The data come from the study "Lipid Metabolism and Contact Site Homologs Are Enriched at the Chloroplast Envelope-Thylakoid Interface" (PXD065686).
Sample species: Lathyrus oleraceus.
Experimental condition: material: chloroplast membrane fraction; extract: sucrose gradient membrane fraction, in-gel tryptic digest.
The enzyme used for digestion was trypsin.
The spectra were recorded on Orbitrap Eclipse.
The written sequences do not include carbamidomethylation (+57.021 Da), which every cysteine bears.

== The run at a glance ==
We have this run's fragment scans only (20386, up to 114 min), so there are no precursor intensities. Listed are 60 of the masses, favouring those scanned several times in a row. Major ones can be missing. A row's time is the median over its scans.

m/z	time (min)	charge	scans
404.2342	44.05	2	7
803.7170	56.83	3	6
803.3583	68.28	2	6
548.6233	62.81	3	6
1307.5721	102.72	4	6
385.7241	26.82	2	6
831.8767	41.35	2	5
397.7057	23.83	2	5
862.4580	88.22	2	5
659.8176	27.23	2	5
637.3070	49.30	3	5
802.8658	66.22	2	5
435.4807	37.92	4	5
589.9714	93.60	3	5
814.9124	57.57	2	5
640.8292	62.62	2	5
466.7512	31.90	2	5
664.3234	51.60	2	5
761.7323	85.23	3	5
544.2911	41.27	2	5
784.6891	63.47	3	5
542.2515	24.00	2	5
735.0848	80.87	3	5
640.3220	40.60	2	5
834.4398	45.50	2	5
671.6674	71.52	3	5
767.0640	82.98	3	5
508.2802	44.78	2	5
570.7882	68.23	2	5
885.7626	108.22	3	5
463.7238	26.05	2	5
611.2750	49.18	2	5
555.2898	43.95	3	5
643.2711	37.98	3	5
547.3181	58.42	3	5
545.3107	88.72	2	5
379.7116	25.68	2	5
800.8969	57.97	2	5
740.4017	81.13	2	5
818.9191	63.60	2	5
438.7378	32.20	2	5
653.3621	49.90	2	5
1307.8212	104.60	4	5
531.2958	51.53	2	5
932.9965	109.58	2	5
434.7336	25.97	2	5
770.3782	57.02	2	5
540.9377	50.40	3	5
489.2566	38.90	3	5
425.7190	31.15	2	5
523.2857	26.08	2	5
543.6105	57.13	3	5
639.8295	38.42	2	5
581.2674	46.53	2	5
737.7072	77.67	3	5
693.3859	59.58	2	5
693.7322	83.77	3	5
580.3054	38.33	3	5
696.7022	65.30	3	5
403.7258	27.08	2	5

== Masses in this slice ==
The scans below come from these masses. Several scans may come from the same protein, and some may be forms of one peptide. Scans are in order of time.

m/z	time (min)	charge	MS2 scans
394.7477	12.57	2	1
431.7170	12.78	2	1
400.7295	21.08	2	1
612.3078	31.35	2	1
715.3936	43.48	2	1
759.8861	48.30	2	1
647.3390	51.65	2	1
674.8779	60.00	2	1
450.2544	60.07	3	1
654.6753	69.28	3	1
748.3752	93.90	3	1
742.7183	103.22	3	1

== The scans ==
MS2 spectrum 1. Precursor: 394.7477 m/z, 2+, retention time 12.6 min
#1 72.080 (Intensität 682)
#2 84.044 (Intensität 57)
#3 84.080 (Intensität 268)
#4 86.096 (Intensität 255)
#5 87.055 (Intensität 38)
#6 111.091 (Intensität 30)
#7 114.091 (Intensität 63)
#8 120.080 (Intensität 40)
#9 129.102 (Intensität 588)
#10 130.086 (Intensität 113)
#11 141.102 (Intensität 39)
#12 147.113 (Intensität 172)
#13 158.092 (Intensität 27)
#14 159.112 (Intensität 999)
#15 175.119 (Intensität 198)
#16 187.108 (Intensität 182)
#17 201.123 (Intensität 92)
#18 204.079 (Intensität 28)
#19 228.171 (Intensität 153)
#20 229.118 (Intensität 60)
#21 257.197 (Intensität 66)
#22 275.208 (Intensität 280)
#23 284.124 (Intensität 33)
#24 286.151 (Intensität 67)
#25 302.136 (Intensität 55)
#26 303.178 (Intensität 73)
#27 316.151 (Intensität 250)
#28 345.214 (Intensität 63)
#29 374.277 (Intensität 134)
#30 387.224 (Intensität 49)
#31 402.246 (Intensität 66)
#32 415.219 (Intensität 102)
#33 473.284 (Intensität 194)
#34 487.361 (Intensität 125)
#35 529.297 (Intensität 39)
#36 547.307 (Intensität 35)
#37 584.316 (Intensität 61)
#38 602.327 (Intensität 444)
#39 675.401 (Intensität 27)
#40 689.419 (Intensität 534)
Rank 1: VSDIVKK, probability 98%
Annotated peaks: 72.080 = imm(V) | 84.080 = imm(K-NH3) | 86.096 = imm(L/I) | 129.102 = y(1)-H2O | 130.086 = y(1)-NH3 | 147.113 = y(1) | 159.112 = a(2) | 187.108 = b(2) | 201.123 = int. DI-CO | 228.171 = int. VK | 229.118 = int. DI | 257.197 = y(2)-H2O | 275.208 = y(2) | 284.124 = b(3)-H2O | 302.136 = b(3) | 316.151 = int. SDI | 345.214 = y(6)^2+ | 374.277 = y(3) | 387.224 = a(4) | 415.219 = b(4) | 487.361 = y(4) | 689.419 = y(6)

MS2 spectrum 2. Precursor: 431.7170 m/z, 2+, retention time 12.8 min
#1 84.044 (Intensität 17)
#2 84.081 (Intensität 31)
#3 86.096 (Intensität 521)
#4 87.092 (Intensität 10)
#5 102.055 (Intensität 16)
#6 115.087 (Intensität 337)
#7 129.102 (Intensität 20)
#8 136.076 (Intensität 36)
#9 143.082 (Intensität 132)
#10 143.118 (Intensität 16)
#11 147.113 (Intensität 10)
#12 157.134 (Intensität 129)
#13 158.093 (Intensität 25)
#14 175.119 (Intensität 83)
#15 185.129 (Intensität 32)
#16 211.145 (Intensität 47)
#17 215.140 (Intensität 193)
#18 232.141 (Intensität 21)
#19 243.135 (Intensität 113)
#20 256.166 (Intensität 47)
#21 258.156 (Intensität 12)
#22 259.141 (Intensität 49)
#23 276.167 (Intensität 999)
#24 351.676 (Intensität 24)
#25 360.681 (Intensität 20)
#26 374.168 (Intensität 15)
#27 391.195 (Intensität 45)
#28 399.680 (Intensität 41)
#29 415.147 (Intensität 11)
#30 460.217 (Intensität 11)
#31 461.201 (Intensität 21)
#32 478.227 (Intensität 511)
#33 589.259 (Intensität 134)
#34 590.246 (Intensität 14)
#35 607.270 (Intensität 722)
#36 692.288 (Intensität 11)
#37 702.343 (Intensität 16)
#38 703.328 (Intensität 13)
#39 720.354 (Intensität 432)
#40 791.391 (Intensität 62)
Rank 1: AALESDTR, probability 99%
Annotated peaks: 84.044 = imm(E-H2O) | 86.096 = imm(L/I) | 102.055 = imm(E) | 115.087 = a(2) | 143.082 = b(2) | 157.134 = int. AL-CO | 158.093 = y(1)-NH3 | 175.119 = y(1) | 185.129 = int. AL | 215.140 = int. LE-CO | 243.135 = int. LE | 256.166 = b(3) | 258.156 = y(2)-H2O | 259.141 = y(2)-NH3 | 276.167 = y(2) | 351.676 = y(6)-H2O^2+ | 360.681 = y(6)^2+ | 374.168 = y(3)-NH3 | 391.195 = y(3) | 460.217 = y(4)-H2O | 461.201 = y(4)-NH3 | 478.227 = y(4) | 589.259 = y(5)-H2O | 590.246 = y(5)-NH3 | 607.270 = y(5) | 702.343 = y(6)-H2O | 703.328 = y(6)-NH3 | 720.354 = y(6) | 791.391 = y(7)

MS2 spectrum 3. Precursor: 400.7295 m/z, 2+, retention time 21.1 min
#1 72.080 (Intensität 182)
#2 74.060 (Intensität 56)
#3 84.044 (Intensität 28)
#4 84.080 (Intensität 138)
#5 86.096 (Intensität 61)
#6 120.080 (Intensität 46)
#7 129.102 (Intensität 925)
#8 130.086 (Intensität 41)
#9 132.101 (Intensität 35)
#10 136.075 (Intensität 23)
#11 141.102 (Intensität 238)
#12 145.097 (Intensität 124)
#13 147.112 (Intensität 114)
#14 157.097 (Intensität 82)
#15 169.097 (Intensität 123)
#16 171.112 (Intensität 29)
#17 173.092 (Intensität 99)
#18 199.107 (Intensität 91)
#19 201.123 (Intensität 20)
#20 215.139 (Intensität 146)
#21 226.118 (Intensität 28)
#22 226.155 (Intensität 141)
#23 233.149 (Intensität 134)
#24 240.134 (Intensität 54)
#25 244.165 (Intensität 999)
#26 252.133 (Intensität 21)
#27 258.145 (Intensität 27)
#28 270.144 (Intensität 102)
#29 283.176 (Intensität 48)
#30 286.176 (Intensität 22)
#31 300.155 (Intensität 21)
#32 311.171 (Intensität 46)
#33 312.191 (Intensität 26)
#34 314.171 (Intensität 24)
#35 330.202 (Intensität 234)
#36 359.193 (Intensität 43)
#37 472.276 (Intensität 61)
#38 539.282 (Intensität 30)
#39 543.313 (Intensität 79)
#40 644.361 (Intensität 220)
Rank 1: GVTALDPK, probability 99%
Annotated peaks: 72.080 = imm(V) | 74.060 = imm(T) | 84.080 = imm(K-NH3) | 86.096 = imm(L/I) | 129.102 = a(2) | 130.086 = y(1)-NH3 | 145.097 = int. TA-CO | 147.112 = y(1) | 157.097 = b(2) | 173.092 = int. TA | 201.123 = int. VT | 226.155 = y(2)-H2O | 240.134 = b(3)-H2O | 244.165 = y(2) | 258.145 = b(3) | 286.176 = int. TAL | 300.155 = int. ALD | 311.171 = b(4)-H2O | 314.171 = y(6)-NH3^2+ | 359.193 = y(3) | 472.276 = y(4) | 539.282 = b(6)-H2O | 543.313 = y(5) | 644.361 = y(6)

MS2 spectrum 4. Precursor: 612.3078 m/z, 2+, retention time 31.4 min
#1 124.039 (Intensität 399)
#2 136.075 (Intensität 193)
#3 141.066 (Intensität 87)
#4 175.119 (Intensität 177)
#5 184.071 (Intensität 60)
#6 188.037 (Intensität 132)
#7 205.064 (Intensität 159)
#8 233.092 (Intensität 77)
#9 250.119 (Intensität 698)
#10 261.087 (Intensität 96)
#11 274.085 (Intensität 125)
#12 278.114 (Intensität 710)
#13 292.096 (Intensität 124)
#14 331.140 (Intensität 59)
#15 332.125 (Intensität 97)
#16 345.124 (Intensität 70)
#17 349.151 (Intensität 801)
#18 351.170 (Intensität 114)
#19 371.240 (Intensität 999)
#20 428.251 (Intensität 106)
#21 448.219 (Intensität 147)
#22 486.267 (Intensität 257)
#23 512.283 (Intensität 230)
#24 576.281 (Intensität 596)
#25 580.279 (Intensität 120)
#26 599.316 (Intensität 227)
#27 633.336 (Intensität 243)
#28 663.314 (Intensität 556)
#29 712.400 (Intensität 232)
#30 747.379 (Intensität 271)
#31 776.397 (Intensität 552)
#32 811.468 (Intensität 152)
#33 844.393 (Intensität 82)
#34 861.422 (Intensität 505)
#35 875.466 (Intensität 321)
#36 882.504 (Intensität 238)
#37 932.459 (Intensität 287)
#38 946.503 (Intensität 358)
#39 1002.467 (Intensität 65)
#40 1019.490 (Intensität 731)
Rank 1: NYAVISPQM(+15.99)GK, probability 99%
Annotated peaks: 136.075 = imm(Y) | 250.119 = a(2) | 261.087 = b(2)-NH3 | 278.114 = b(2) | 331.140 = b(3)-H2O | 332.125 = b(3)-NH3 | 349.151 = b(3) | 351.170 = y(3) | 448.219 = b(4) | 512.283 = y(5)-CH4SO | 576.281 = y(5) | 599.316 = y(6)-CH4SO | 663.314 = y(6) | 712.400 = y(7)-CH4SO | 776.397 = y(7) | 811.468 = y(8)-CH4SO | 875.466 = y(8) | 882.504 = y(9)-CH4SO | 946.503 = y(9) | 1002.467 = b(9)-H2O
Further peaks fit a co-eluting peptide: GM(+15.99)SANNFDPVR [z=2] - 175.119 = y(1) | 205.064 = b(2) | 292.096 = b(3) | 371.240 = y(3) | 486.267 = y(4) | 633.336 = y(5) | 747.379 = y(6) | 861.422 = y(7) | 932.459 = y(8) | 1019.490 = y(9)

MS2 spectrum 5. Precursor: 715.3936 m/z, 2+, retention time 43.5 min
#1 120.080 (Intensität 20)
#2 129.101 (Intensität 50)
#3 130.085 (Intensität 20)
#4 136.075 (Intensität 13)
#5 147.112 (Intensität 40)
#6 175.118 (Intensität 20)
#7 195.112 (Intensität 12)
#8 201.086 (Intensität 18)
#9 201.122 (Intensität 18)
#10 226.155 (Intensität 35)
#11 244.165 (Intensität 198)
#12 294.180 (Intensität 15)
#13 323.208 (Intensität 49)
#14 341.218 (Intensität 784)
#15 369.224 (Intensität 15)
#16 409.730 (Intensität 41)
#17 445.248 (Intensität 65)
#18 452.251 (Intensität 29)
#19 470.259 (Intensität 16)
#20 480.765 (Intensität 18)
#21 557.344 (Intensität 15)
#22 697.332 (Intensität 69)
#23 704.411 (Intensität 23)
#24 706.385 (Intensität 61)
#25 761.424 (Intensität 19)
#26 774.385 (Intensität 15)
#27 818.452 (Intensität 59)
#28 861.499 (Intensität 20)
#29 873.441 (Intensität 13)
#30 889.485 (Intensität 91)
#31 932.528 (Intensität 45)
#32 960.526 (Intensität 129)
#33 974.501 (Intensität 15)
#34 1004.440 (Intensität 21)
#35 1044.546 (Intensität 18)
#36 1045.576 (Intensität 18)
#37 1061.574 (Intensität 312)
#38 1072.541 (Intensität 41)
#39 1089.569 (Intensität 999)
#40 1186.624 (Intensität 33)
Rank 1: RLTSVFGGAAEPPK, probability 99%
Annotated peaks: 120.080 = imm(F) | 129.101 = y(1)-H2O | 130.085 = y(1)-NH3 | 147.112 = y(1) | 195.112 = int. PP | 201.086 = int. AE | 226.155 = y(2)-H2O | 244.165 = y(2) | 323.208 = y(3)-H2O | 341.218 = y(3) | 409.730 = b(8)^2+ | 445.248 = b(9)^2+ | 452.251 = y(4)-H2O | 470.259 = y(4) | 480.765 = b(10)^2+ | 557.344 = b(5) | 704.411 = b(6) | 706.385 = precursor-H2O^2+ | 761.424 = b(7) | 818.452 = b(8) | 861.499 = a(9) | 873.441 = y(9) | 889.485 = b(9) | 932.528 = a(10) | 960.526 = b(10) | 1061.574 = a(11) | 1072.541 = b(11)-NH3 | 1089.569 = b(11) | 1186.624 = b(12)

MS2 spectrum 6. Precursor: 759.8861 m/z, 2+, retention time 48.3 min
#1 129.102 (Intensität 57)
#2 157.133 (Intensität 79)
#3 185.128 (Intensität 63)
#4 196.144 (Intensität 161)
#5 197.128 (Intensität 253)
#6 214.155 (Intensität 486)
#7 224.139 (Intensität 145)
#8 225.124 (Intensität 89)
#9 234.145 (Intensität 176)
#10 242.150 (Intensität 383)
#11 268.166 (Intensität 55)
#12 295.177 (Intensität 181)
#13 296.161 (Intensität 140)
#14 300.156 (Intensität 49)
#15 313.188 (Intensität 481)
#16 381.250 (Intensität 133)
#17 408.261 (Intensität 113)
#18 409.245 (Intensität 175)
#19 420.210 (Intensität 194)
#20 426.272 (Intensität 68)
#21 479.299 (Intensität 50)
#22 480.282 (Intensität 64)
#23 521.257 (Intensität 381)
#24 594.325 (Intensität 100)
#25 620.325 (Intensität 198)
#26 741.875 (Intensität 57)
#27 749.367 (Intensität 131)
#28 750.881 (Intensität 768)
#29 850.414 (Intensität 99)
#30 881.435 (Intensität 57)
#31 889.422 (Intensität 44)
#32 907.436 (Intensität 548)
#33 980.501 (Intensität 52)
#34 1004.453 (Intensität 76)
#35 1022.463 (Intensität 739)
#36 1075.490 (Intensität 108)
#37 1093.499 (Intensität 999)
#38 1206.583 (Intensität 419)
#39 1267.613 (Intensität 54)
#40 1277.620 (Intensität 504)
Rank 1: QLALADGTEVTGESK, probability 99%
Annotated peaks: 129.102 = y(1)-H2O | 157.133 = int. LA-CO | 185.128 = int. LA | 214.155 = a(2) | 224.139 = b(2)-H2O | 225.124 = b(2)-NH3 | 234.145 = y(2) | 242.150 = b(2) | 295.177 = b(3)-H2O | 296.161 = b(3)-NH3 | 300.156 = int. LAD | 313.188 = b(3) | 408.261 = b(4)-H2O | 409.245 = b(4)-NH3 | 420.210 = y(4) | 426.272 = b(4) | 479.299 = b(5)-H2O | 480.282 = b(5)-NH3 | 521.257 = y(5) | 594.325 = b(6)-H2O | 620.325 = y(6) | 749.367 = y(7) | 750.881 = precursor-H2O^2+ | 850.414 = y(8) | 881.435 = b(9)-H2O | 889.422 = y(9)-H2O | 907.436 = y(9) | 980.501 = b(10)-H2O | 1004.453 = y(10)-H2O | 1022.463 = y(10) | 1075.490 = y(11)-H2O | 1093.499 = y(11) | 1206.583 = y(12) | 1267.613 = b(13)-H2O | 1277.620 = y(13)

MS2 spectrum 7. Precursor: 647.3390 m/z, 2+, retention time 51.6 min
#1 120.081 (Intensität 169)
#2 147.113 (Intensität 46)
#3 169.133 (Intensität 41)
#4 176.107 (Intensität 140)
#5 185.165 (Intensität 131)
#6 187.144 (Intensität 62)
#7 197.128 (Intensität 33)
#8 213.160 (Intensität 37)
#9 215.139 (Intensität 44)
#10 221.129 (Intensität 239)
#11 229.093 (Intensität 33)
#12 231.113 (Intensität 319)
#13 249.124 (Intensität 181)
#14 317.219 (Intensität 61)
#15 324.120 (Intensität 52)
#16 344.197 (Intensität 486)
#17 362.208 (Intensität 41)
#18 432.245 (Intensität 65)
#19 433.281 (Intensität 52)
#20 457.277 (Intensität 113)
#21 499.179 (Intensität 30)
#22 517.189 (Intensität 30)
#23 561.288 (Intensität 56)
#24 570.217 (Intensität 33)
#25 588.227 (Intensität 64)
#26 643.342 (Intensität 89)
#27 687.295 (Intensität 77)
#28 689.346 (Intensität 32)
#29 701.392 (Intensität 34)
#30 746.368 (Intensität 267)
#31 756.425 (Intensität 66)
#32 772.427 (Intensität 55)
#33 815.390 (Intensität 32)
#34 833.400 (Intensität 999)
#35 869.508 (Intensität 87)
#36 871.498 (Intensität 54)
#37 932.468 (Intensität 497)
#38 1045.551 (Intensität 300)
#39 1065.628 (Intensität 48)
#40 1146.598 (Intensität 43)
Rank 1: FTLVSGQEDAVK, probability 99%
Annotated peaks: 120.081 = imm(F) | 147.113 = y(1) | 185.165 = int. LV-CO | 187.144 = int. TL-CO | 197.128 = int. TL-H2O | 213.160 = int. LV | 215.139 = int. TL | 221.129 = a(2) | 231.113 = b(2)-H2O | 249.124 = b(2) | 317.219 = y(3) | 344.197 = b(3)-H2O | 362.208 = b(3) | 432.245 = y(4) | 561.288 = y(5) | 689.346 = y(6) | 746.368 = y(7) | 815.390 = y(8)-H2O | 833.400 = y(8) | 932.468 = y(9) | 1045.551 = y(10) | 1146.598 = y(11)

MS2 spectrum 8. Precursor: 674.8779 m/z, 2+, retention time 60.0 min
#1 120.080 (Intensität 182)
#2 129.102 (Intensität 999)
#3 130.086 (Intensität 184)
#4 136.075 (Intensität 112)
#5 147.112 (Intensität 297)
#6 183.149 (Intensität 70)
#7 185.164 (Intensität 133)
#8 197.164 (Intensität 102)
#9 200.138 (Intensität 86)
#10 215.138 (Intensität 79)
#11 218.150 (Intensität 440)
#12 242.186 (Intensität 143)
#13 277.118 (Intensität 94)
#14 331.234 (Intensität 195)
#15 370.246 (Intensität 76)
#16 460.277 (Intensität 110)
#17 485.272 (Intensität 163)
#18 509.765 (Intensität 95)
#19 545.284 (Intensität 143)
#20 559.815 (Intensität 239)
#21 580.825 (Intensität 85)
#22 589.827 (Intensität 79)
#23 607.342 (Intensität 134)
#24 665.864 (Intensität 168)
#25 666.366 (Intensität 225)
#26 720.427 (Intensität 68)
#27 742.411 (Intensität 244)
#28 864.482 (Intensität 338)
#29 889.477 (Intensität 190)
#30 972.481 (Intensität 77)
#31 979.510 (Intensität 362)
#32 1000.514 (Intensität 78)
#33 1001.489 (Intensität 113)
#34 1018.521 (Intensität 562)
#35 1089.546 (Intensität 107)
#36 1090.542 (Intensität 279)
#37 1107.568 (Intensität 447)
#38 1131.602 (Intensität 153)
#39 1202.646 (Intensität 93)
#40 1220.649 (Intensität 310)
Rank 1: KLQDGSLFEIAK, probability 99%
Annotated peaks: 120.080 = imm(F) | 129.102 = y(1)-H2O | 130.086 = y(1)-NH3 | 147.112 = y(1) | 200.138 = y(2)-H2O | 218.150 = y(2) | 242.186 = b(2) | 277.118 = int. FE | 331.234 = y(3) | 370.246 = b(3) | 460.277 = y(4) | 485.272 = b(4) | 509.765 = b(9)^2+ | 545.284 = y(10)-H2O^2+ | 607.342 = y(5) | 665.864 = precursor-H2O^2+ | 666.366 = precursor-NH3^2+ | 720.427 = y(6) | 742.411 = b(7) | 864.482 = y(8) | 889.477 = b(8) | 979.510 = y(9) | 1000.514 = b(9)-H2O | 1001.489 = b(9)-NH3 | 1018.521 = b(9) | 1089.546 = y(10)-H2O | 1090.542 = y(10)-NH3 | 1107.568 = y(10) | 1131.602 = b(10) | 1202.646 = b(11) | 1220.649 = y(11)

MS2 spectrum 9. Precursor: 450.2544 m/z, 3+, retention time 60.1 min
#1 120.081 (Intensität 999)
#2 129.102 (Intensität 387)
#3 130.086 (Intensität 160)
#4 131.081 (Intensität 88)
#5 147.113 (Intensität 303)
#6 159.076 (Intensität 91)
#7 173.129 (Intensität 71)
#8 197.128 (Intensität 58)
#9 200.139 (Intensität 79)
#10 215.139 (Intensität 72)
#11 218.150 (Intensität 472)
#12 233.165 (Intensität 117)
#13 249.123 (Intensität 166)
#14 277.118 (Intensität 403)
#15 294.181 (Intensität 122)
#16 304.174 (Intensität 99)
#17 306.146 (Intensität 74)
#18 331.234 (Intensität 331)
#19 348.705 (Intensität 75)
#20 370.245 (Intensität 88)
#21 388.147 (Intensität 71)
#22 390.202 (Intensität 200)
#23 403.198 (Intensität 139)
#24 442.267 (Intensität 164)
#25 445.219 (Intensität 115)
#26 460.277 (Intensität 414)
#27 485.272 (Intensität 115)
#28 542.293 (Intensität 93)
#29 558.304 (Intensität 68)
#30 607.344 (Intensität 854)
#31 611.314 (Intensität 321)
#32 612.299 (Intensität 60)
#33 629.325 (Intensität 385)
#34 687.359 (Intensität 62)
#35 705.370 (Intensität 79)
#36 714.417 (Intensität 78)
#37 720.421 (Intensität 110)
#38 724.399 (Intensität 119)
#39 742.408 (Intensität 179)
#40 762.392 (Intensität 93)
Same neutral mass as scan 8, at another charge and at about the same time. Shared peaks include that scan's b(3), b(4), b(7), y(1), y(2), y(3), y(4) and y(5).
Rank 1: KLQDGSLFEIAK, probability 99%
Annotated peaks: 120.081 = imm(F) | 129.102 = y(1)-H2O | 130.086 = y(1)-NH3 | 147.113 = y(1) | 200.139 = y(2)-H2O | 218.150 = y(2) | 249.123 = int. FE-CO | 277.118 = int. FE | 304.174 = y(5)^2+ | 331.234 = y(3) | 370.245 = b(3) | 388.147 = int. QDGS | 390.202 = int. LFE | 442.267 = y(4)-H2O | 460.277 = y(4) | 485.272 = b(4) | 542.293 = b(5) | 607.344 = y(5) | 611.314 = b(6)-H2O | 612.299 = b(6)-NH3 | 629.325 = b(6) | 714.417 = a(7) | 724.399 = b(7)-H2O | 742.408 = b(7)

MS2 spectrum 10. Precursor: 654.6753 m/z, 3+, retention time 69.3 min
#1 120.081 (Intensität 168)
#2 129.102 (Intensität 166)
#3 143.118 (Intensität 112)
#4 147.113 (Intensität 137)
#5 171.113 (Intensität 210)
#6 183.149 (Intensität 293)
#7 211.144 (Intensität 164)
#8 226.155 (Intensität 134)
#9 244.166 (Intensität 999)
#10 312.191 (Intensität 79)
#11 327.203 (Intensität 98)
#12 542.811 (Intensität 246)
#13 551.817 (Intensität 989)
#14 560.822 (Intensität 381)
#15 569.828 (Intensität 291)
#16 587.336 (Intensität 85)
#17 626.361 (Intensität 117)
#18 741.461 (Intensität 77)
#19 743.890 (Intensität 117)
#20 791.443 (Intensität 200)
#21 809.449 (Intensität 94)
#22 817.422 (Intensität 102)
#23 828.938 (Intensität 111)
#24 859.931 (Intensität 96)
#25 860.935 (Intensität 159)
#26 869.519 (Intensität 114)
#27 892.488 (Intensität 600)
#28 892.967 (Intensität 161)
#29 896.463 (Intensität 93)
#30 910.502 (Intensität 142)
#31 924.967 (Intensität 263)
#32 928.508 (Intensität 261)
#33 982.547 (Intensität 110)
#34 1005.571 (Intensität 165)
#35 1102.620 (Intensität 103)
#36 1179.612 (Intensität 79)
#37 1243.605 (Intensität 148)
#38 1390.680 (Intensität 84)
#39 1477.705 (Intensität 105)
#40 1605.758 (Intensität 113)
Rank 1: LGASFNM(+15.99)DQIQLIRDPK, probability 99%
Annotated peaks: 120.081 = imm(F) | 129.102 = y(1)-H2O | 143.118 = a(2) | 147.113 = y(1) | 171.113 = b(2) | 226.155 = y(2)-H2O | 244.166 = y(2) | 741.461 = y(6) | 743.890 = y(12)^2+ | 817.422 = y(13)^2+ | 828.938 = y(14)-CH4SO^2+ | 859.931 = b(15)^2+ | 860.935 = y(14)^2+ | 869.519 = y(7) | 892.967 = y(16)-CH4SO^2+ | 896.463 = y(15)^2+ | 924.967 = y(16)^2+

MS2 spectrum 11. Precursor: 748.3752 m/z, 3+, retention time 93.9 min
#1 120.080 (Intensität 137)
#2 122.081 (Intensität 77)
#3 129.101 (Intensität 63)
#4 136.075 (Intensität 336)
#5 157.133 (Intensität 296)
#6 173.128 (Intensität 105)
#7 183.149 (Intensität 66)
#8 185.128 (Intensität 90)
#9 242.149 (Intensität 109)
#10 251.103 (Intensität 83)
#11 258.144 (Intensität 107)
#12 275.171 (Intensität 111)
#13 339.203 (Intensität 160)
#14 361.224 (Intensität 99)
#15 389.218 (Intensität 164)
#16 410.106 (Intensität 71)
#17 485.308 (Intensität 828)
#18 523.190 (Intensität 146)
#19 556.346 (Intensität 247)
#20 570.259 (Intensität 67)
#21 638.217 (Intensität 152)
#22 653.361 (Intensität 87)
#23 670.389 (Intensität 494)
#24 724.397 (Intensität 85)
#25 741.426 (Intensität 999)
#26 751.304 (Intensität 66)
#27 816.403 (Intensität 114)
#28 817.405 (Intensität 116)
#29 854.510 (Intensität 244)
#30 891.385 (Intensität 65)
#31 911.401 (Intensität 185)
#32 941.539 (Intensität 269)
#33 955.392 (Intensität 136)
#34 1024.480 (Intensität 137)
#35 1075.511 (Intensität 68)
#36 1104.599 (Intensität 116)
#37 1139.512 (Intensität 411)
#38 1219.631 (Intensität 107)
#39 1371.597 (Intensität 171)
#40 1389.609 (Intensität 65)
Rank 1: AIGFIDM(+15.99)M(+15.99)IDYSIANAPLQK, probability 99%
Annotated peaks: 120.080 = imm(F) | 129.101 = y(1)-H2O | 136.075 = imm(Y) | 157.133 = a(2) | 185.128 = b(2) | 242.149 = b(3) | 251.103 = int. YS | 258.144 = y(2)-NH3 | 275.171 = y(2) | 339.203 = int. PLQ | 361.224 = a(4) | 389.218 = b(4) | 410.106 = int. DM(+15.99)M(+15.99) | 485.308 = y(4) | 523.190 = int. IDM(+15.99)M(+15.99) | 556.346 = y(5) | 653.361 = y(6)-NH3 | 670.389 = y(6) | 724.397 = y(7)-NH3 | 741.426 = y(7) | 854.510 = y(8) | 911.401 = b(8) | 941.539 = y(9) | 1024.480 = b(9) | 1075.511 = b(10)-CH4SO | 1104.599 = y(10) | 1139.512 = b(10) | 1219.631 = y(11) | 1371.597 = b(12)-H2O | 1389.609 = b(12)

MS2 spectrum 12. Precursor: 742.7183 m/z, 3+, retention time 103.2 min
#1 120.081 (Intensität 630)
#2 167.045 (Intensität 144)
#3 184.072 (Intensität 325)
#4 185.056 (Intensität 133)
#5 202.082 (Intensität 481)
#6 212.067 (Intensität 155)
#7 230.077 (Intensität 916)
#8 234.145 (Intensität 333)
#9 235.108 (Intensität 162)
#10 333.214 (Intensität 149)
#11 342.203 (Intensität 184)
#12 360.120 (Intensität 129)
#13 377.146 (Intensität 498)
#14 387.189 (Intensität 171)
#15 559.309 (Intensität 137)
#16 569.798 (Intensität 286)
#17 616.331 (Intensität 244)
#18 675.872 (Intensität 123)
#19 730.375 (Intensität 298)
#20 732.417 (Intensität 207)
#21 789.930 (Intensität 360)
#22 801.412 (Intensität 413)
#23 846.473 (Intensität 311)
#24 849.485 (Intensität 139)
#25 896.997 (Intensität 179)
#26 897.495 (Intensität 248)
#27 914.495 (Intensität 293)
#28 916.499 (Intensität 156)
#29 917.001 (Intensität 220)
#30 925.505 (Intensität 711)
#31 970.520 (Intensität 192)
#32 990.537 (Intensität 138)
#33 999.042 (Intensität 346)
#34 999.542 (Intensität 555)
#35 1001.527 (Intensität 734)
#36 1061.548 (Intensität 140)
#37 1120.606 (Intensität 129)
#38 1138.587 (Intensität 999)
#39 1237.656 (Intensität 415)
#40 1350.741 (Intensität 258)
Rank 1: NDFGTIDILVHSLANGPEVSK, probability 99%
Annotated peaks: 120.081 = imm(F) | 202.082 = a(2) | 212.067 = b(2)-H2O | 230.077 = b(2) | 234.145 = y(2) | 333.214 = y(3) | 342.203 = int. IDI | 360.120 = b(3)-NH3 | 377.146 = b(3) | 387.189 = int. GTID | 559.309 = y(5) | 569.798 = y(11)^2+ | 616.331 = y(6) | 675.872 = y(13)^2+ | 730.375 = y(7) | 732.417 = y(14)^2+ | 789.930 = y(15)^2+ | 801.412 = y(8) | 846.473 = y(16)^2+ | 896.997 = y(17)^2+ | 897.495 = y(17)^2+ isotope | 914.495 = y(9) | 916.499 = y(18)-H2O^2+ | 917.001 = y(18)-NH3^2+ | 925.505 = y(18)^2+ | 999.042 = y(19)^2+ | 999.542 = y(19)^2+ isotope | 1001.527 = y(10) | 1138.587 = y(11) | 1237.656 = y(12) | 1350.741 = y(13)

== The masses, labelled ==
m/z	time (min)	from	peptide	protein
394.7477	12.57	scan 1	VSDIVKK	Acyl carrier protein (A0A9D5ARM1)
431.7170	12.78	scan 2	AALESDTR	Enoyl-[acyl-carrier-protein] reductase [NADH], chloroplastic (A0A9D4Y040)
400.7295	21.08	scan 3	GVTALDPK	Phosphoribulokinase (A0A9D4YIG8)
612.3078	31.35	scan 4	NYAVISPQM(+15.99)GK	4-hydroxy-tetrahydrodipicolinate reductase (A0A9D4XFA7)
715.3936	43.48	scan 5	RLTSVFGGAAEPPK	Phosphoribulokinase (A0A9D4YIG8)
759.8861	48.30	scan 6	QLALADGTEVTGESK	Acyl carrier protein (A0A9D5ARM1)
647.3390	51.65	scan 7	FTLVSGQEDAVK	Metallo-beta-lactamase domain-containing protein (A0A9D4YF41)
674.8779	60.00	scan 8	KLQDGSLFEIAK	Enoyl-[acyl-carrier-protein] reductase [NADH], chloroplastic (A0A9D4Y040)
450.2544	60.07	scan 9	KLQDGSLFEIAK	Enoyl-[acyl-carrier-protein] reductase [NADH], chloroplastic (A0A9D4Y040)
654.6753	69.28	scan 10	LGASFNM(+15.99)DQIQLIRDPK	4-hydroxy-tetrahydrodipicolinate reductase (A0A9D4XFA7)
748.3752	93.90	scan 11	AIGFIDM(+15.99)M(+15.99)IDYSIANAPLQK	a variant or close relative of Enoyl-[acyl-carrier-protein] reductase [NADH], chloroplastic (A0A9D4Y040)
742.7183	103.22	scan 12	NDFGTIDILVHSLANGPEVSK	Enoyl-[acyl-carrier-protein] reductase [NADH], chloroplastic (A0A9D4Y040)

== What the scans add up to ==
- Scans 1 and 6: 2 peptides of Acyl carrier protein (KIW84_041051, A0A9D5ARM1). These scans cover residues 102-123 of its 176 residues.
- Scans 2, 8, 9, 11 and 12: 4 peptides of Enoyl-[acyl-carrier-protein] reductase [NADH], chloroplastic (KIW84_034698, A0A9D4Y040) or of its close relatives.
- Scans 3 and 5: 2 peptides of Phosphoribulokinase (KIW84_024088, A0A9D4YIG8). These scans cover residues 83-96 and 130-137 of its 410 residues.
- Scans 4 and 10: 2 peptides of 4-hydroxy-tetrahydrodipicolinate reductase (KIW84_042735, A0A9D4XFA7). These scans cover residues 186-196 and 248-264 of its 344 residues.